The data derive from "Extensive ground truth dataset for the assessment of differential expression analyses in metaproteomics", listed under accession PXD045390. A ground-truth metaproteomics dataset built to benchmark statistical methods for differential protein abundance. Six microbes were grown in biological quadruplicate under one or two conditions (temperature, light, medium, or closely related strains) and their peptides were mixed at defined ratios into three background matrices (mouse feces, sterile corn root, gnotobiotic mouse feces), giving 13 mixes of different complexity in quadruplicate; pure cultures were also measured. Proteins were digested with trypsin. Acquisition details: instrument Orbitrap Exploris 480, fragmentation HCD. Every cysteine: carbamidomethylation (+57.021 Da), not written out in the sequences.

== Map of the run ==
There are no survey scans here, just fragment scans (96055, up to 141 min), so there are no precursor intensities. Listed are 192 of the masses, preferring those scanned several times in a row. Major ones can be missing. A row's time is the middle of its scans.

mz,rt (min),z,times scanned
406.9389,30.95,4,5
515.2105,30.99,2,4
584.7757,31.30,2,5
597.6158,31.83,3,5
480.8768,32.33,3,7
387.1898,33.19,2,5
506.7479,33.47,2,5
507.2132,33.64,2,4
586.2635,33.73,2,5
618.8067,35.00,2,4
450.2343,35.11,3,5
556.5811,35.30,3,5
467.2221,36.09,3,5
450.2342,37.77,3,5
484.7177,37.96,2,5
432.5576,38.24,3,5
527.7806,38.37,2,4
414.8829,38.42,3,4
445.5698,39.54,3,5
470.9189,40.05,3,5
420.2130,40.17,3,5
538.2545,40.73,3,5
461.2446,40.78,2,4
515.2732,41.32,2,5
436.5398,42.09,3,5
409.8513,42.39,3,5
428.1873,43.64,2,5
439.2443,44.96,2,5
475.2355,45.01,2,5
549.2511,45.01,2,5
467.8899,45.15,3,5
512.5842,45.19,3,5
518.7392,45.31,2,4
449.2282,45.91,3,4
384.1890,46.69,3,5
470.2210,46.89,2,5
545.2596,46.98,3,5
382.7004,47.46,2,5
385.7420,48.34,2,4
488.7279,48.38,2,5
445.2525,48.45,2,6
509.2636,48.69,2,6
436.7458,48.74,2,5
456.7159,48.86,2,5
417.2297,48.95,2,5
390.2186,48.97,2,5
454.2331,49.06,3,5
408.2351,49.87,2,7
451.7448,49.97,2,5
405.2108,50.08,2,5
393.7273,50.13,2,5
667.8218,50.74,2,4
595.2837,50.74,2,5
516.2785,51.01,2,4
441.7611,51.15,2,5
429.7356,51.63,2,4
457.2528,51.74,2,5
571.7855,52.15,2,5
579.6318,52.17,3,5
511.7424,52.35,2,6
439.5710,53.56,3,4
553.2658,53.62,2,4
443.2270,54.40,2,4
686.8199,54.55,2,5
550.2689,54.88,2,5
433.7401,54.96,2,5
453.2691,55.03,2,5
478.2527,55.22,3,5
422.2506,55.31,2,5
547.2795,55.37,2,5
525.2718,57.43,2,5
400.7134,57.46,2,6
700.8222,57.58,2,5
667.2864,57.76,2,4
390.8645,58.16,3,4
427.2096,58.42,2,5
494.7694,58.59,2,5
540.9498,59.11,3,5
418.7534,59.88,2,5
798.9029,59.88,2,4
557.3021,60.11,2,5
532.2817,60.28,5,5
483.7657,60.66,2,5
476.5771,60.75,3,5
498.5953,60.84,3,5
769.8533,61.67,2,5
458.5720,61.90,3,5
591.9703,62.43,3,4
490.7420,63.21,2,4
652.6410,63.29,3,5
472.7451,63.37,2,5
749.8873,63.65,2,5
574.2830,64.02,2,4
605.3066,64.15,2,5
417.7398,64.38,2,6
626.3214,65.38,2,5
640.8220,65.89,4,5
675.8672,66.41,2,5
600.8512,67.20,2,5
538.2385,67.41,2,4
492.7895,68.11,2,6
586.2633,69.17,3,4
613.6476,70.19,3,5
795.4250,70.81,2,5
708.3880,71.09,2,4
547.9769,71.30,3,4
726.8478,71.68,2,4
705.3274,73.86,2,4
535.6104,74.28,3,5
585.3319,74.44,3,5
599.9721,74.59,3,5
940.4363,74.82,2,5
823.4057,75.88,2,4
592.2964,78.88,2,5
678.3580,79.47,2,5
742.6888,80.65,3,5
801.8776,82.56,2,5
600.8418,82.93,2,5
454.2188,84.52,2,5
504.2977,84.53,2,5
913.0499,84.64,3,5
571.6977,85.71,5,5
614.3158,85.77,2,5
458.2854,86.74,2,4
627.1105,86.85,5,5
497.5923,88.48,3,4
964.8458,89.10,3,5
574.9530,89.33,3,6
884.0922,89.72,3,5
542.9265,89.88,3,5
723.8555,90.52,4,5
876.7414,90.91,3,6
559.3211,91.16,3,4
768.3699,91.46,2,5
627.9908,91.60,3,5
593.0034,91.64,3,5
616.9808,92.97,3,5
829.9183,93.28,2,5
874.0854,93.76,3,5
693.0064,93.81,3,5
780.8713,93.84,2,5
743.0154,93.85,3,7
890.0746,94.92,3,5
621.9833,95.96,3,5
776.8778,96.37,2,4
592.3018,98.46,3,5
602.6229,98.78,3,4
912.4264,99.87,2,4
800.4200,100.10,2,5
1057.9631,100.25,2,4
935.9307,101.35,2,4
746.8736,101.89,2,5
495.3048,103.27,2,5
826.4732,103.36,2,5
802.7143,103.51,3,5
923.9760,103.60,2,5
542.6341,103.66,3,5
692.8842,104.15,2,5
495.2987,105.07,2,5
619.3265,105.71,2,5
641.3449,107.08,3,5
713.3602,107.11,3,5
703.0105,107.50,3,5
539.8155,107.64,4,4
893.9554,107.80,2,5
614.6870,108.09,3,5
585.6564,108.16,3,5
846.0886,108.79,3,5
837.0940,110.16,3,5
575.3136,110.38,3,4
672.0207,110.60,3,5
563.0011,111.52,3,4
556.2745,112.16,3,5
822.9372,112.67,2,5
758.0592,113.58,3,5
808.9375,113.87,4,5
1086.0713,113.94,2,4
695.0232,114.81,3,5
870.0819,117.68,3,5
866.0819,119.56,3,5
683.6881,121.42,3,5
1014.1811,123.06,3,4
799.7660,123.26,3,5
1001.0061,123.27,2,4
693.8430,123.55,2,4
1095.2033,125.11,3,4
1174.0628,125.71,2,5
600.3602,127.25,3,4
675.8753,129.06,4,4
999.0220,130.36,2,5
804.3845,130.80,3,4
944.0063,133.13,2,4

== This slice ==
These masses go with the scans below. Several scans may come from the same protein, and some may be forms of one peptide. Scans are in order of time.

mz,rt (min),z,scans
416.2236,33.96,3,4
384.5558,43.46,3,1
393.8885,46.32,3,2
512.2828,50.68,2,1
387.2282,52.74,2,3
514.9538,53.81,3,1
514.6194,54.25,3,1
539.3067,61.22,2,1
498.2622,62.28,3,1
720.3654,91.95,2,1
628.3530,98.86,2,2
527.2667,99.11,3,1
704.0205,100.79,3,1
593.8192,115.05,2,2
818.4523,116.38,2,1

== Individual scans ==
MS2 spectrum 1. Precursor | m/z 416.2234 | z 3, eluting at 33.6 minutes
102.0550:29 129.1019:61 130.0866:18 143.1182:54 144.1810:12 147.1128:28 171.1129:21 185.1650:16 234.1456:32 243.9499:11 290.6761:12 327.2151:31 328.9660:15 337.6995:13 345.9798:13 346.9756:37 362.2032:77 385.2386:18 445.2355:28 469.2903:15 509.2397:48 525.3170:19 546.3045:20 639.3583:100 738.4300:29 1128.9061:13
Peptide call: AVRPTNVM[Oxidation]GASK
Conf.: very strong
From: Polysaccharide biosynthesis O-antigen related protein (lpsB2, Q1M8M1, Rhizobium johnstonii)
What each peak is: y1-H2O 129.1019; y1-NH3 130.0866; a2 143.1182; y1 147.1128; b2 171.1129; y2 234.1456; b3 327.2151; y4 362.2032; y5 509.2397; b5 525.3170; b6 639.3583; b7 738.4300

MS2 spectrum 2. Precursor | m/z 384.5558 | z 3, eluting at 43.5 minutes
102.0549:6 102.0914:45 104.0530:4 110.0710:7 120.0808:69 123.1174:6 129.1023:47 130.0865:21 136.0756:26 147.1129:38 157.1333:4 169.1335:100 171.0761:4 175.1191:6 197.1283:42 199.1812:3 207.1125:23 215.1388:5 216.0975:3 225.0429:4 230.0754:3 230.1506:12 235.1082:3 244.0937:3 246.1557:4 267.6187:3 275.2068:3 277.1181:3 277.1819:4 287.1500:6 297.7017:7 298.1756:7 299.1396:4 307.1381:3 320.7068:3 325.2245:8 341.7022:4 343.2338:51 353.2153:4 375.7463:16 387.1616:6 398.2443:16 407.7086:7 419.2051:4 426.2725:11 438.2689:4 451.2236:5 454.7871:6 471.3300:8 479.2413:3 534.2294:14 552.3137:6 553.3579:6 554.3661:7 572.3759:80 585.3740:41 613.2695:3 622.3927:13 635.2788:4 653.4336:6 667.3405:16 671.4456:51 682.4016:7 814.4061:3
Peptide call: NEILEHIRK
Conf.: strong
From: Polysaccharide biosynthesis O-antigen related protein (lpsB2, Q1M8M1, Rhizobium johnstonii)
What each peak is: E immonium 102.0549; H immonium 110.0710; y1-H2O 129.1023; y1-NH3 130.0865; y1 147.1129; a2 216.0975; b2 244.0937; y4²⁺ 277.1819; y5²⁺ 341.7022; y6²⁺ 398.2443; y7²⁺ 454.7871; y4 553.3579; y5 682.4016
Likely also present: FRDDTSFDNYKK [z=4] - y2 275.2068; b3 419.2051; y3 438.2689; b4 534.2294; y4 552.3137; b5 635.2788; y5 667.3405; y6 814.4061

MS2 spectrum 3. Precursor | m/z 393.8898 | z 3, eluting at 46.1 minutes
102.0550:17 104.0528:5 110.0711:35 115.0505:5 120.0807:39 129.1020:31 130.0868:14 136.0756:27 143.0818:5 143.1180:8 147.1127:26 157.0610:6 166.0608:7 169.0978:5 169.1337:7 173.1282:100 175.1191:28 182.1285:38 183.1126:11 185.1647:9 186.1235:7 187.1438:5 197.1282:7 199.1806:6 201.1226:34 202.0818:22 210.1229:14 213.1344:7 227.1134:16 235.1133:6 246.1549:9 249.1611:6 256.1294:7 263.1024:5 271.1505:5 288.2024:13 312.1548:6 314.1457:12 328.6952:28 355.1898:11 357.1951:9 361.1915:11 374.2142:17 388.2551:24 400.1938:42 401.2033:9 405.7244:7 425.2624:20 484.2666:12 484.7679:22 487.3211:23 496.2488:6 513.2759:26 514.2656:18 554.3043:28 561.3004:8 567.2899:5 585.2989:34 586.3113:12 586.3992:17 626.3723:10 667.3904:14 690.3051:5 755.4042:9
Peptide call: RNEILEHIR
Conf.: very strong
From: Polysaccharide biosynthesis O-antigen related protein (lpsB2, Q1M8M1, Rhizobium johnstonii)
What each peak is: E immonium 102.0550; H immonium 110.0711; y1 175.1191; y3²⁺ 213.1344; b2 271.1505; y2 288.2024; b3 400.1938; y3 425.2624; b4-NH3 496.2488; b4 513.2759; y4 554.3043; y5 667.3904; b6 755.4042

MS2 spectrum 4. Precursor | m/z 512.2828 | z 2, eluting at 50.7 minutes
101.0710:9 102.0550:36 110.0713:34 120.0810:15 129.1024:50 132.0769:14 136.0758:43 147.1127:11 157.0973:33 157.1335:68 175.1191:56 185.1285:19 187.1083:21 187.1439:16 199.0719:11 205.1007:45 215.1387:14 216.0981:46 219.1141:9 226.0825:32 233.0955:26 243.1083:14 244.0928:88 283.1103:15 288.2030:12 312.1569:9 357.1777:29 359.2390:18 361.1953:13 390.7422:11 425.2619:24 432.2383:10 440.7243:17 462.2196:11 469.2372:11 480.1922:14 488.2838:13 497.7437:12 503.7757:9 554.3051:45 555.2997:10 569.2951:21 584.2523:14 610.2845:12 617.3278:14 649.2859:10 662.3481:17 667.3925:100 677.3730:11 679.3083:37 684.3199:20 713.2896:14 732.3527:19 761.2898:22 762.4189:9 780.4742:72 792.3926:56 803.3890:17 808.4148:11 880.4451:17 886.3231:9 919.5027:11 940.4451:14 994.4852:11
Against scan 2, the neutral mass is about 128.09 Da lighter. Recurring here: that scan's b2. Shifted by that mass, divided by the ion's charge: scan 2's y4 to 425.2619 (y3 here), y5 to 554.3051 (y4 here), y7²⁺ to 390.7422 (y6²⁺ here).
Peptide call: NEILEHIR
Conf.: very strong
From: Polysaccharide biosynthesis O-antigen related protein (lpsB2, Q1M8M1, Rhizobium johnstonii)
What each peak is: E immonium 102.0550; H immonium 110.0713; y1 175.1191; a2 216.0981; b2-H2O 226.0825; b2 244.0928; y2 288.2030; b3 357.1777; y6²⁺ 390.7422; y3 425.2619; y4 554.3051; y5 667.3925; y6 780.4742
Likely also present: KDVYNEDKLHADEEALR [z=4] - y3 359.2390; y4 488.2838; y5 617.3278; y6 732.3527; y7 803.3890; y8 940.4451

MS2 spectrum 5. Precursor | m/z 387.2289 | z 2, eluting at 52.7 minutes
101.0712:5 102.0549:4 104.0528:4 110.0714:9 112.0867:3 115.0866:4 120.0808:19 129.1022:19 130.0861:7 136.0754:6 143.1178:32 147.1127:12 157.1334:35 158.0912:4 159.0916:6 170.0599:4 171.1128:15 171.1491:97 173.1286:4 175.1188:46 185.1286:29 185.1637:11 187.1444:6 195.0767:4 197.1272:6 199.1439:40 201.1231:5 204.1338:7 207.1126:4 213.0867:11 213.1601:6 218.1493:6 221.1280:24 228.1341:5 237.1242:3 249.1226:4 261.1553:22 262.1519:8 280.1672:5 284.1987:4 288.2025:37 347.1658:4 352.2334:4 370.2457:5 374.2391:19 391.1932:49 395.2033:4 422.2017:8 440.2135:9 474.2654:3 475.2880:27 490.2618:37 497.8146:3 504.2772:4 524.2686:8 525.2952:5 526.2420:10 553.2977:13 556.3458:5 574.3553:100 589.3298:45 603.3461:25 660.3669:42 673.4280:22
Peptide call: IAVSDIR
Conf.: strong
From: Polysaccharide biosynthesis O-antigen related protein (lpsB2, Q1M8M1, Rhizobium johnstonii)
What each peak is: R-NH3 immonium 112.0867; a2 157.1334; y1-NH3 158.0912; y1 175.1188; b2 185.1286; y4-NH3²⁺ 237.1242; b3 284.1987; y2 288.2025; y4 490.2618; y5 589.3298; y6 660.3669
Likely also present: VVVTLGGK [z=2] - y1 147.1127; b2 199.1439; y2 204.1338; y3 261.1553; y4 374.2391; y5 475.2880; y6 574.3553; y7 673.4280

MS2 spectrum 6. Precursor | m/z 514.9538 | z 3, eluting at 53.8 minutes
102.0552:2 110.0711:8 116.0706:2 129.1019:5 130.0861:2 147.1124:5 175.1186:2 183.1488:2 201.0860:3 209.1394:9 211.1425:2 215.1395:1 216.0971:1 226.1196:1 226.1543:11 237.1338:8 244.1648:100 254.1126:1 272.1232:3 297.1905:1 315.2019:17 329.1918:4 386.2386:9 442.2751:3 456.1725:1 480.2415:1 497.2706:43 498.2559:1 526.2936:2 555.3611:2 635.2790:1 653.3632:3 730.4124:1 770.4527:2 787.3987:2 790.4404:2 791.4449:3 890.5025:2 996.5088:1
Peptide call: HVPLVEHNAVEGIK with an M+1 precursor
Conf.: moderate
Lower-ranked matches: MSAFKSLPTPPAAPK - very weak
From: Polysaccharide biosynthesis O-antigen related protein (lpsB2, Q1M8M1, Rhizobium johnstonii), if the peptide is right
What each peak is for the first candidate: E immonium 102.0552; H immonium 110.0711; y1-H2O 129.1019; y1-NH3 130.0861; y1 147.1124; a2 209.1394; b2 237.1338; b6-H2O²⁺ 329.1918; y12²⁺ 653.3632; y7 730.4124; y9 996.5088

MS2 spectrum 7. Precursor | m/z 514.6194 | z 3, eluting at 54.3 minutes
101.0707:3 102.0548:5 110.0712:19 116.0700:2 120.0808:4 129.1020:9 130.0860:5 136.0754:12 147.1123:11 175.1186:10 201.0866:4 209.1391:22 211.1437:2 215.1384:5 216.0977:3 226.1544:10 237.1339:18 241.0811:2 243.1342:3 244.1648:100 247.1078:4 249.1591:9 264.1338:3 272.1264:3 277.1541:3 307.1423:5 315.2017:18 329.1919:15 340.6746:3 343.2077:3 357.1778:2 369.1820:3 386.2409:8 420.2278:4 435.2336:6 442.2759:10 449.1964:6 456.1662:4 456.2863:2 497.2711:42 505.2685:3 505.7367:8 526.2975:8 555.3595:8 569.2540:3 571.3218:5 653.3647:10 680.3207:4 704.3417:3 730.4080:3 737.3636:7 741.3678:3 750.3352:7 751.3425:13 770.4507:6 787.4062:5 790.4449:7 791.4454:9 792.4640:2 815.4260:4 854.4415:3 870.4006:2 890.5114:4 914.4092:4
Peptide call: HVPLVEHNAVEGIK
Conf.: weak
From: Polysaccharide biosynthesis O-antigen related protein (lpsB2, Q1M8M1, Rhizobium johnstonii), if the peptide is right
What each peak is: E immonium 102.0548; H immonium 110.0712; y1-H2O 129.1020; y1-NH3 130.0860; y1 147.1123; a2 209.1391; b2 237.1339; b6-H2O²⁺ 329.1919; y12²⁺ 653.3647; y7 730.4080

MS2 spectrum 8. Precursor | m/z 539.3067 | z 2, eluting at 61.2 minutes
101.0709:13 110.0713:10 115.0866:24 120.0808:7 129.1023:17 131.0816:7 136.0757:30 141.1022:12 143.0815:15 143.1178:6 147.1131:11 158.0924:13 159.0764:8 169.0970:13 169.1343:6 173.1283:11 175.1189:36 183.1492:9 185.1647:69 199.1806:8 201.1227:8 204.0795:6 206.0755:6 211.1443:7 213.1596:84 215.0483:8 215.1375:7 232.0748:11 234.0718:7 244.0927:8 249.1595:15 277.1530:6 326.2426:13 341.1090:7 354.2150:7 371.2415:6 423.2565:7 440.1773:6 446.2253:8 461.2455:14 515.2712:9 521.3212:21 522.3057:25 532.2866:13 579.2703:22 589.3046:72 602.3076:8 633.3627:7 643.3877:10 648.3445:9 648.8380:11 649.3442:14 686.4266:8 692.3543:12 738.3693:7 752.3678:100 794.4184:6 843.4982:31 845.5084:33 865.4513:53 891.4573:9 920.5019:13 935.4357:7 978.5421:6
Peptide call: VLIYGAGTAGR
Conf.: very strong
From: Polysaccharide biosynthesis O-antigen related protein (lpsB2, Q1M8M1, Rhizobium johnstonii)
What each peak is: int GT-CO 131.0816; Y immonium 136.0757; y1-NH3 158.0924; int GT 159.0764; y1 175.1189; a2 185.1647; b2 213.1596; int IY-CO 249.1595; int IY 277.1530; b3 326.2426; y5 461.2455; y6 532.2866; y7 589.3046; y8 752.3678; y9 865.4513; y10 978.5421

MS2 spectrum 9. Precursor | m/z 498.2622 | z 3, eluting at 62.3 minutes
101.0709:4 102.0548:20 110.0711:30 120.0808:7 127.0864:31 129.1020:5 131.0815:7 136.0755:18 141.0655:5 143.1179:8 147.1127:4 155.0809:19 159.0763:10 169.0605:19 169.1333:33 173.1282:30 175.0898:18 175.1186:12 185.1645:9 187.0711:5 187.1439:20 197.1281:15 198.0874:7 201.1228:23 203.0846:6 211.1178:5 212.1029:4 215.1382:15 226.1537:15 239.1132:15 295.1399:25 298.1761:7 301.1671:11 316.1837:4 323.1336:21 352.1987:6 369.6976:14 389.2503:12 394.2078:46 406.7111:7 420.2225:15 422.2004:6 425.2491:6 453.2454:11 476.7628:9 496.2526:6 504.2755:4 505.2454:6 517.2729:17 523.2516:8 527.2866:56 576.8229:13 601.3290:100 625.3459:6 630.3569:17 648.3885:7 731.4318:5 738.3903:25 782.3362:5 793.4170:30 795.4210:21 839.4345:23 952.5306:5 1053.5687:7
Peptide call: EGGPVTLTHPDITR
Conf.: very strong
From: Polysaccharide biosynthesis O-antigen related protein (lpsB2, Q1M8M1, Rhizobium johnstonii)
What each peak is: a1 102.0548; H immonium 110.0711; int GP-CO 127.0864; int GP 155.0809; a2 159.0763; b2-H2O 169.0605; int PV-CO 169.1333; int VT-CO 173.1282; y1 175.1186; b2 187.0711; int TL-CO 187.1439; int PV 197.1281; int VT 201.1228; int TH-CO 211.1178; int GGP 212.1029; int TL 215.1382; int TH 239.1132; int PVT 298.1761; y5²⁺ 301.1671; int TLT 316.1837; b4-H2O 323.1336; int LTH 352.1987; y6²⁺ 369.6976; y3 389.2503; y7²⁺ 420.2225; b5-H2O 422.2004; int TLTH 453.2454; y8²⁺ 476.7628; y4 504.2755; b6-H2O 523.2516; y9²⁺ 527.2866; y10²⁺ 576.8229; y5 601.3290; y11²⁺ 625.3459; y6 738.3903; y7 839.4345; y9 1053.5687

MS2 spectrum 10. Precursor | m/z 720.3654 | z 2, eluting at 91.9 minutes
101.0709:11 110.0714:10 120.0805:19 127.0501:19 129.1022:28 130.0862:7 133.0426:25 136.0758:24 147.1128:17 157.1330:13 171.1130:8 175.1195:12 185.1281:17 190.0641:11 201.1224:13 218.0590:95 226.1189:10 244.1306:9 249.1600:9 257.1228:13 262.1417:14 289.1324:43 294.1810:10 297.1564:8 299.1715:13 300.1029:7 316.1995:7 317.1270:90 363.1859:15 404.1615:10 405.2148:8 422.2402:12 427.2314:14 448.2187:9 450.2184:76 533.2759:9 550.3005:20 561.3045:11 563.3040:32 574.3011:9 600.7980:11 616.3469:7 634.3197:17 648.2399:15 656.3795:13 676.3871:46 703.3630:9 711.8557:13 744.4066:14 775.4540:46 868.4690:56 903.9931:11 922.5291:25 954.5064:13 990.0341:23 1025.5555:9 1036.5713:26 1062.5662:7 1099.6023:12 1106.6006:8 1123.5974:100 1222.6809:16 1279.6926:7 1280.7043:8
Peptide call: CGVSNFVLISTDK
Conf.: very strong
From: Polysaccharide biosynthesis O-antigen related protein (lpsB2, Q1M8M1, Rhizobium johnstonii)
What each peak is: F immonium 120.0805; y1-H2O 129.1022; y1-NH3 130.0862; a1 133.0426; y1 147.1128; a2 190.0641; int IS 201.1224; b2 218.0590; y2-H2O 244.1306; y2 262.1417; a3 289.1324; b3 317.1270; y3 363.1859; b4 404.1615; int VSNF 448.2187; y4 450.2184; y5 563.3040; b6-NH3 648.2399; y6 676.3871; p-NH3²⁺ 711.8557; y7 775.4540; y8 922.5291; y9 1036.5713; y10 1123.5974; y11 1222.6809; y12 1279.6926; y12 isotope 1280.7043

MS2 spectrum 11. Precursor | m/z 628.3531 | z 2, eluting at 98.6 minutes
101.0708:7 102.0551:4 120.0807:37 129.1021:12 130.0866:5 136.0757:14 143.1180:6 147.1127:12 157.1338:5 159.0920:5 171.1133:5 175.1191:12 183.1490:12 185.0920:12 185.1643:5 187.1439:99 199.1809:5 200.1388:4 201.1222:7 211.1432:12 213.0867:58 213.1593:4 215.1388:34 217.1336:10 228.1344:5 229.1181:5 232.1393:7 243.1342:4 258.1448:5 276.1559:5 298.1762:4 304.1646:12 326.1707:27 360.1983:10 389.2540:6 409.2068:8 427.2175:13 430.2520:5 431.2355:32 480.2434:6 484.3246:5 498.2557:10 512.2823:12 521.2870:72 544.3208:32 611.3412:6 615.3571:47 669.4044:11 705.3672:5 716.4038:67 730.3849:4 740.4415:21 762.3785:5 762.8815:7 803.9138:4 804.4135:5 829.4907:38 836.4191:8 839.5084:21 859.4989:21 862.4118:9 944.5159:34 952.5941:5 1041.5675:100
Peptide call: TLPDLTALAQGR
Conf.: very strong
From: Polysaccharide biosynthesis O-antigen related protein (lpsB2, Q1M8M1, Rhizobium johnstonii)
What each peak is: Q immonium 101.0708; y1 175.1191; int LP-CO 183.1490; int PD-CO 185.0920; a2 187.1439; int DL-CO 201.1222; int LP 211.1432; int PD 213.0867; b2 215.1388; int DL 229.1181; y2 232.1393; int LPD 326.1707; y3 360.1983; b4-H2O 409.2068; b4 427.2175; y4 431.2355; int PDLTA 498.2557; y10-H2O²⁺ 512.2823; y10²⁺ 521.2870; y5 544.3208; int PDLTAL 611.3412; y6 615.3571; y7 716.4038; y8 829.4907; y9 944.5159; y10 1041.5675

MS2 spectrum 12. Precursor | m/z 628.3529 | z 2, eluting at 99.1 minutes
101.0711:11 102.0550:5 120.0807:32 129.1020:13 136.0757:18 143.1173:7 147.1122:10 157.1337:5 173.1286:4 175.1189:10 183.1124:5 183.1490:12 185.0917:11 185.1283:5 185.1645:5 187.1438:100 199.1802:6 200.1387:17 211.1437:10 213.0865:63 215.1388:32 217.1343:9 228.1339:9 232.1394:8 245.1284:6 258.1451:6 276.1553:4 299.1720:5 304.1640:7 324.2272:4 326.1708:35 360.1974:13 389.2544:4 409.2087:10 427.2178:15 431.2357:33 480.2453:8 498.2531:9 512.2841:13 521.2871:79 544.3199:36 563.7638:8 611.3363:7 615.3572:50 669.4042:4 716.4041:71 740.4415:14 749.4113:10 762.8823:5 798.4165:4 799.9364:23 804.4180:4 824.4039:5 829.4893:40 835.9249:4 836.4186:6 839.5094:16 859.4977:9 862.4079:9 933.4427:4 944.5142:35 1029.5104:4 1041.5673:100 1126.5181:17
Same precursor as scan 11 and at about the same time. Shared peaks include that scan's y4, y5, y6, y7, y8, y9, y10 and y10²⁺.
Peptide call: TLPDLTALAQGR
Conf.: very strong
From: Polysaccharide biosynthesis O-antigen related protein (lpsB2, Q1M8M1, Rhizobium johnstonii)
What each peak is: Q immonium 101.0711; int AL-CO 157.1337; y1 175.1189; int LP-CO 183.1490; int PD-CO 185.0917; int AL 185.1283; a2 187.1438; int LP 211.1437; int PD 213.0865; b2 215.1388; y2 232.1394; int LPD 326.1708; y3 360.1974; b4-H2O 409.2087; b4 427.2178; y4 431.2357; int PDLTA 498.2531; y10-H2O²⁺ 512.2841; y10²⁺ 521.2871; y5 544.3199; int PDLTAL 611.3363; y6 615.3572; y7 716.4041; y8 829.4893; y9 944.5142; y10 1041.5673

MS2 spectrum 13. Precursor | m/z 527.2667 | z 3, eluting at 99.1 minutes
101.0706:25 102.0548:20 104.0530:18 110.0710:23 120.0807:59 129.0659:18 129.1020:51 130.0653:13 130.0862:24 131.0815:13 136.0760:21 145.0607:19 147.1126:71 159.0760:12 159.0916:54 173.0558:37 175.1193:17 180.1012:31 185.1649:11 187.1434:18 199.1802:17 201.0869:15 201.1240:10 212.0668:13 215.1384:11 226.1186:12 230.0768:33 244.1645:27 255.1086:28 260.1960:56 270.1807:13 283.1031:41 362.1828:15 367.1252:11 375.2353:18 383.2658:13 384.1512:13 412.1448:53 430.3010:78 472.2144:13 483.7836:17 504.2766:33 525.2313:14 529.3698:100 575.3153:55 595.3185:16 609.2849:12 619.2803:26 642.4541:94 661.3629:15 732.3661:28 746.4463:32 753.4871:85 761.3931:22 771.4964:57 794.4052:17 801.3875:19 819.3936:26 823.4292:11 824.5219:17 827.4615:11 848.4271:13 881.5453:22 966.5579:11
Peptide call: AREDFLSWAELSR
Conf.: very strong
From: Polysaccharide biosynthesis O-antigen related protein (lpsB2, Q1M8M1, Rhizobium johnstonii)
What each peak is: E immonium 102.0548; F immonium 120.0807; W immonium 159.0916; y1 175.1193; y3 375.2353; b4 472.2144; y4 504.2766; y5 575.3153; b5 619.2803; b6 732.3661; y6 761.3931; b7-H2O 801.3875; b7 819.3936; y7 848.4271

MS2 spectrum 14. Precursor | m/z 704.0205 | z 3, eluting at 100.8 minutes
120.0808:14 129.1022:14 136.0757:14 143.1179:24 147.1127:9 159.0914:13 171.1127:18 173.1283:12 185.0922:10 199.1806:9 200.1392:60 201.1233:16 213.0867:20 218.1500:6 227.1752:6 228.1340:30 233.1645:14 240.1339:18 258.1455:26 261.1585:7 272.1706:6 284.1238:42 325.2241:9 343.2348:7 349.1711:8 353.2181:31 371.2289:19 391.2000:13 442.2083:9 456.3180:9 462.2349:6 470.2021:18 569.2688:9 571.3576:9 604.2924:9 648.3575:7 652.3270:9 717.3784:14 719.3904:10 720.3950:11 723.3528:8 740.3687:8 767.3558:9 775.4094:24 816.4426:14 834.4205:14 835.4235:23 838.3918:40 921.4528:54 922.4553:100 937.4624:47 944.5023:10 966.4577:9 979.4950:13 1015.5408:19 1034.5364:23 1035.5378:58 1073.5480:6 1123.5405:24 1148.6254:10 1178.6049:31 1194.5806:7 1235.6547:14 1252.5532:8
Peptide call: LFEELLIGDNPETTEHPR
Conf.: strong
From: Polysaccharide biosynthesis O-antigen related protein (lpsB2, Q1M8M1, Rhizobium johnstonii)
What each peak is: F immonium 120.0808; a2 233.1645; b2 261.1585; y2 272.1706; y6 740.3687; y8 966.4577; y11 1252.5532
Likely also present: DPAWVADGFVSDK [z=2] - y1 147.1127; b2 213.0867; b3 284.1238; y3 349.1711; b4 470.2021; b5 569.2688; y6 652.3270; y7 767.3558; y8 838.3918; y9 937.4624; y10 1123.5405; y11 1194.5806

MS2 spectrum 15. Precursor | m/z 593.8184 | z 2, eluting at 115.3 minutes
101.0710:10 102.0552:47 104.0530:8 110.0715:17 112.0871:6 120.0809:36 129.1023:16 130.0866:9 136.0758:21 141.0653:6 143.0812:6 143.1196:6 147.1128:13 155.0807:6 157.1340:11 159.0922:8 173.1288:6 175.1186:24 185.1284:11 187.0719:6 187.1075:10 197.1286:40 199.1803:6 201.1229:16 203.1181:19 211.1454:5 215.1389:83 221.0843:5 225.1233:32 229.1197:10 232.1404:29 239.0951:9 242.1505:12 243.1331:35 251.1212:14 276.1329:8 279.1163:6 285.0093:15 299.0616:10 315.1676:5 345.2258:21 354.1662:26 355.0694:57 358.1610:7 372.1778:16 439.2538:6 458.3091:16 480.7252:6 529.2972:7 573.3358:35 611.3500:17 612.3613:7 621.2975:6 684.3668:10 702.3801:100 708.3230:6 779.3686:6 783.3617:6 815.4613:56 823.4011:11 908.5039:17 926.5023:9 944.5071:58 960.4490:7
Peptide call: ELEIEDLLGR
Conf.: very strong
From: Polysaccharide biosynthesis O-antigen related protein (lpsB2, Q1M8M1, Rhizobium johnstonii)
What each peak is: a1 102.0552; R-NH3 immonium 112.0871; y1 175.1186; int DL-CO 201.1229; a2 215.1389; b2-H2O 225.1233; int DL 229.1197; y2 232.1404; b2 243.1331; y3 345.2258; b3-H2O 354.1662; int IED 358.1610; b3 372.1778; y4 458.3091; y9²⁺ 529.2972; y5 573.3358; y6-H2O 684.3668; y6 702.3801; y7 815.4613; y8-H2O 926.5023; y8 944.5071

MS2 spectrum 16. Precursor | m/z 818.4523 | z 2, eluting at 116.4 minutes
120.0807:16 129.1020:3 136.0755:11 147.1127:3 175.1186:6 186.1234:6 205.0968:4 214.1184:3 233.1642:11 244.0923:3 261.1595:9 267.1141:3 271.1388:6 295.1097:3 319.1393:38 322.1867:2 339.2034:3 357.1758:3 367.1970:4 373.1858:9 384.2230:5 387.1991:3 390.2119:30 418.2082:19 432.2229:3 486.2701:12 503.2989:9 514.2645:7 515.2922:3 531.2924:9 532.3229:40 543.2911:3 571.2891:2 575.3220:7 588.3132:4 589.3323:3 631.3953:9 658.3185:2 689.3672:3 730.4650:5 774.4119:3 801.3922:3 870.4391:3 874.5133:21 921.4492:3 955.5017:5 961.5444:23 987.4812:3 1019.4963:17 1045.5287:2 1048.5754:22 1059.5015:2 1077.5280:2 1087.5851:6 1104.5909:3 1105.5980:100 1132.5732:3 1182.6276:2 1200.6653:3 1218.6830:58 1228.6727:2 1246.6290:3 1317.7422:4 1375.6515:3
Peptide call: FGNVLGSSGSVVPLFR
Conf.: strong
From: Polysaccharide biosynthesis O-antigen related protein (lpsB2, Q1M8M1, Rhizobium johnstonii)
What each peak is: F immonium 120.0807; y1 175.1186; int NV-CO 186.1234; b2 205.0968; int NV 214.1184; int GNV 271.1388; b3 319.1393; y2 322.1867; int GNVL 384.2230; a4 390.2119; b4 418.2082; a5 503.2989; b5-NH3 514.2645; y4-NH3 515.2922; b5 531.2924; y4 532.3229; b6-NH3 571.2891; b6 588.3132; y5 631.3953; b7-NH3 658.3185; y6 730.4650; b9-H2O 801.3922; y8 874.5133; y9 961.5444; b11-H2O 987.4812; y10 1048.5754; y11-H2O 1087.5851; y11 1105.5980; y12-H2O 1200.6653; y12 1218.6830; y13 1317.7422
Likely also present: FLENLGSWNPM[Oxidation]LAK [z=2] - y1 147.1127; b2 261.1595; y5 575.3220; y6 689.3672; y9 1019.4963; y10 1132.5732; y11 1246.6290

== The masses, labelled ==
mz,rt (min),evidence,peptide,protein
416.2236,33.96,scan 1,AVRPTNVM[Oxidation]GASK,lpsB2
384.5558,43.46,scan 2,NEILEHIRK,lpsB2
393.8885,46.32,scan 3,RNEILEHIR,lpsB2
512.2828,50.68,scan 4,NEILEHIR,lpsB2
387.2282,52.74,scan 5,IAVSDIR,lpsB2
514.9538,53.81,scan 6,HVPLVEHNAVEGIK with an M+1 precursor (uncertain),"lpsB2, if the peptide is right"
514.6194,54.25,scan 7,HVPLVEHNAVEGIK (uncertain),"lpsB2, if the peptide is right"
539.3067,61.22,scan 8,VLIYGAGTAGR,lpsB2
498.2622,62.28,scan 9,EGGPVTLTHPDITR,lpsB2
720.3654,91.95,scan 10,CGVSNFVLISTDK,lpsB2
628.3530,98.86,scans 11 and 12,TLPDLTALAQGR,lpsB2
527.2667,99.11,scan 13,AREDFLSWAELSR,lpsB2
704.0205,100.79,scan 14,LFEELLIGDNPETTEHPR,lpsB2
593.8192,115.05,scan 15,ELEIEDLLGR,lpsB2
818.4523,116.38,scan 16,FGNVLGSSGSVVPLFR,lpsB2

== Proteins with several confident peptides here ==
- Scans 1, 2, 3, 4, 5, 8, 9, 10, 11, 12, 13, 14, 15 and 16: 13 peptides of Polysaccharide biosynthesis O-antigen related protein (lpsB2, Q1M8M1, Rhizobium johnstonii). These scans cover residues 154-164, 228-237, 244-272, 409-433, 461-476, 481-494, 567-584 and 588-600 of its 655 residues. Scans 6 and 7 may belong here too.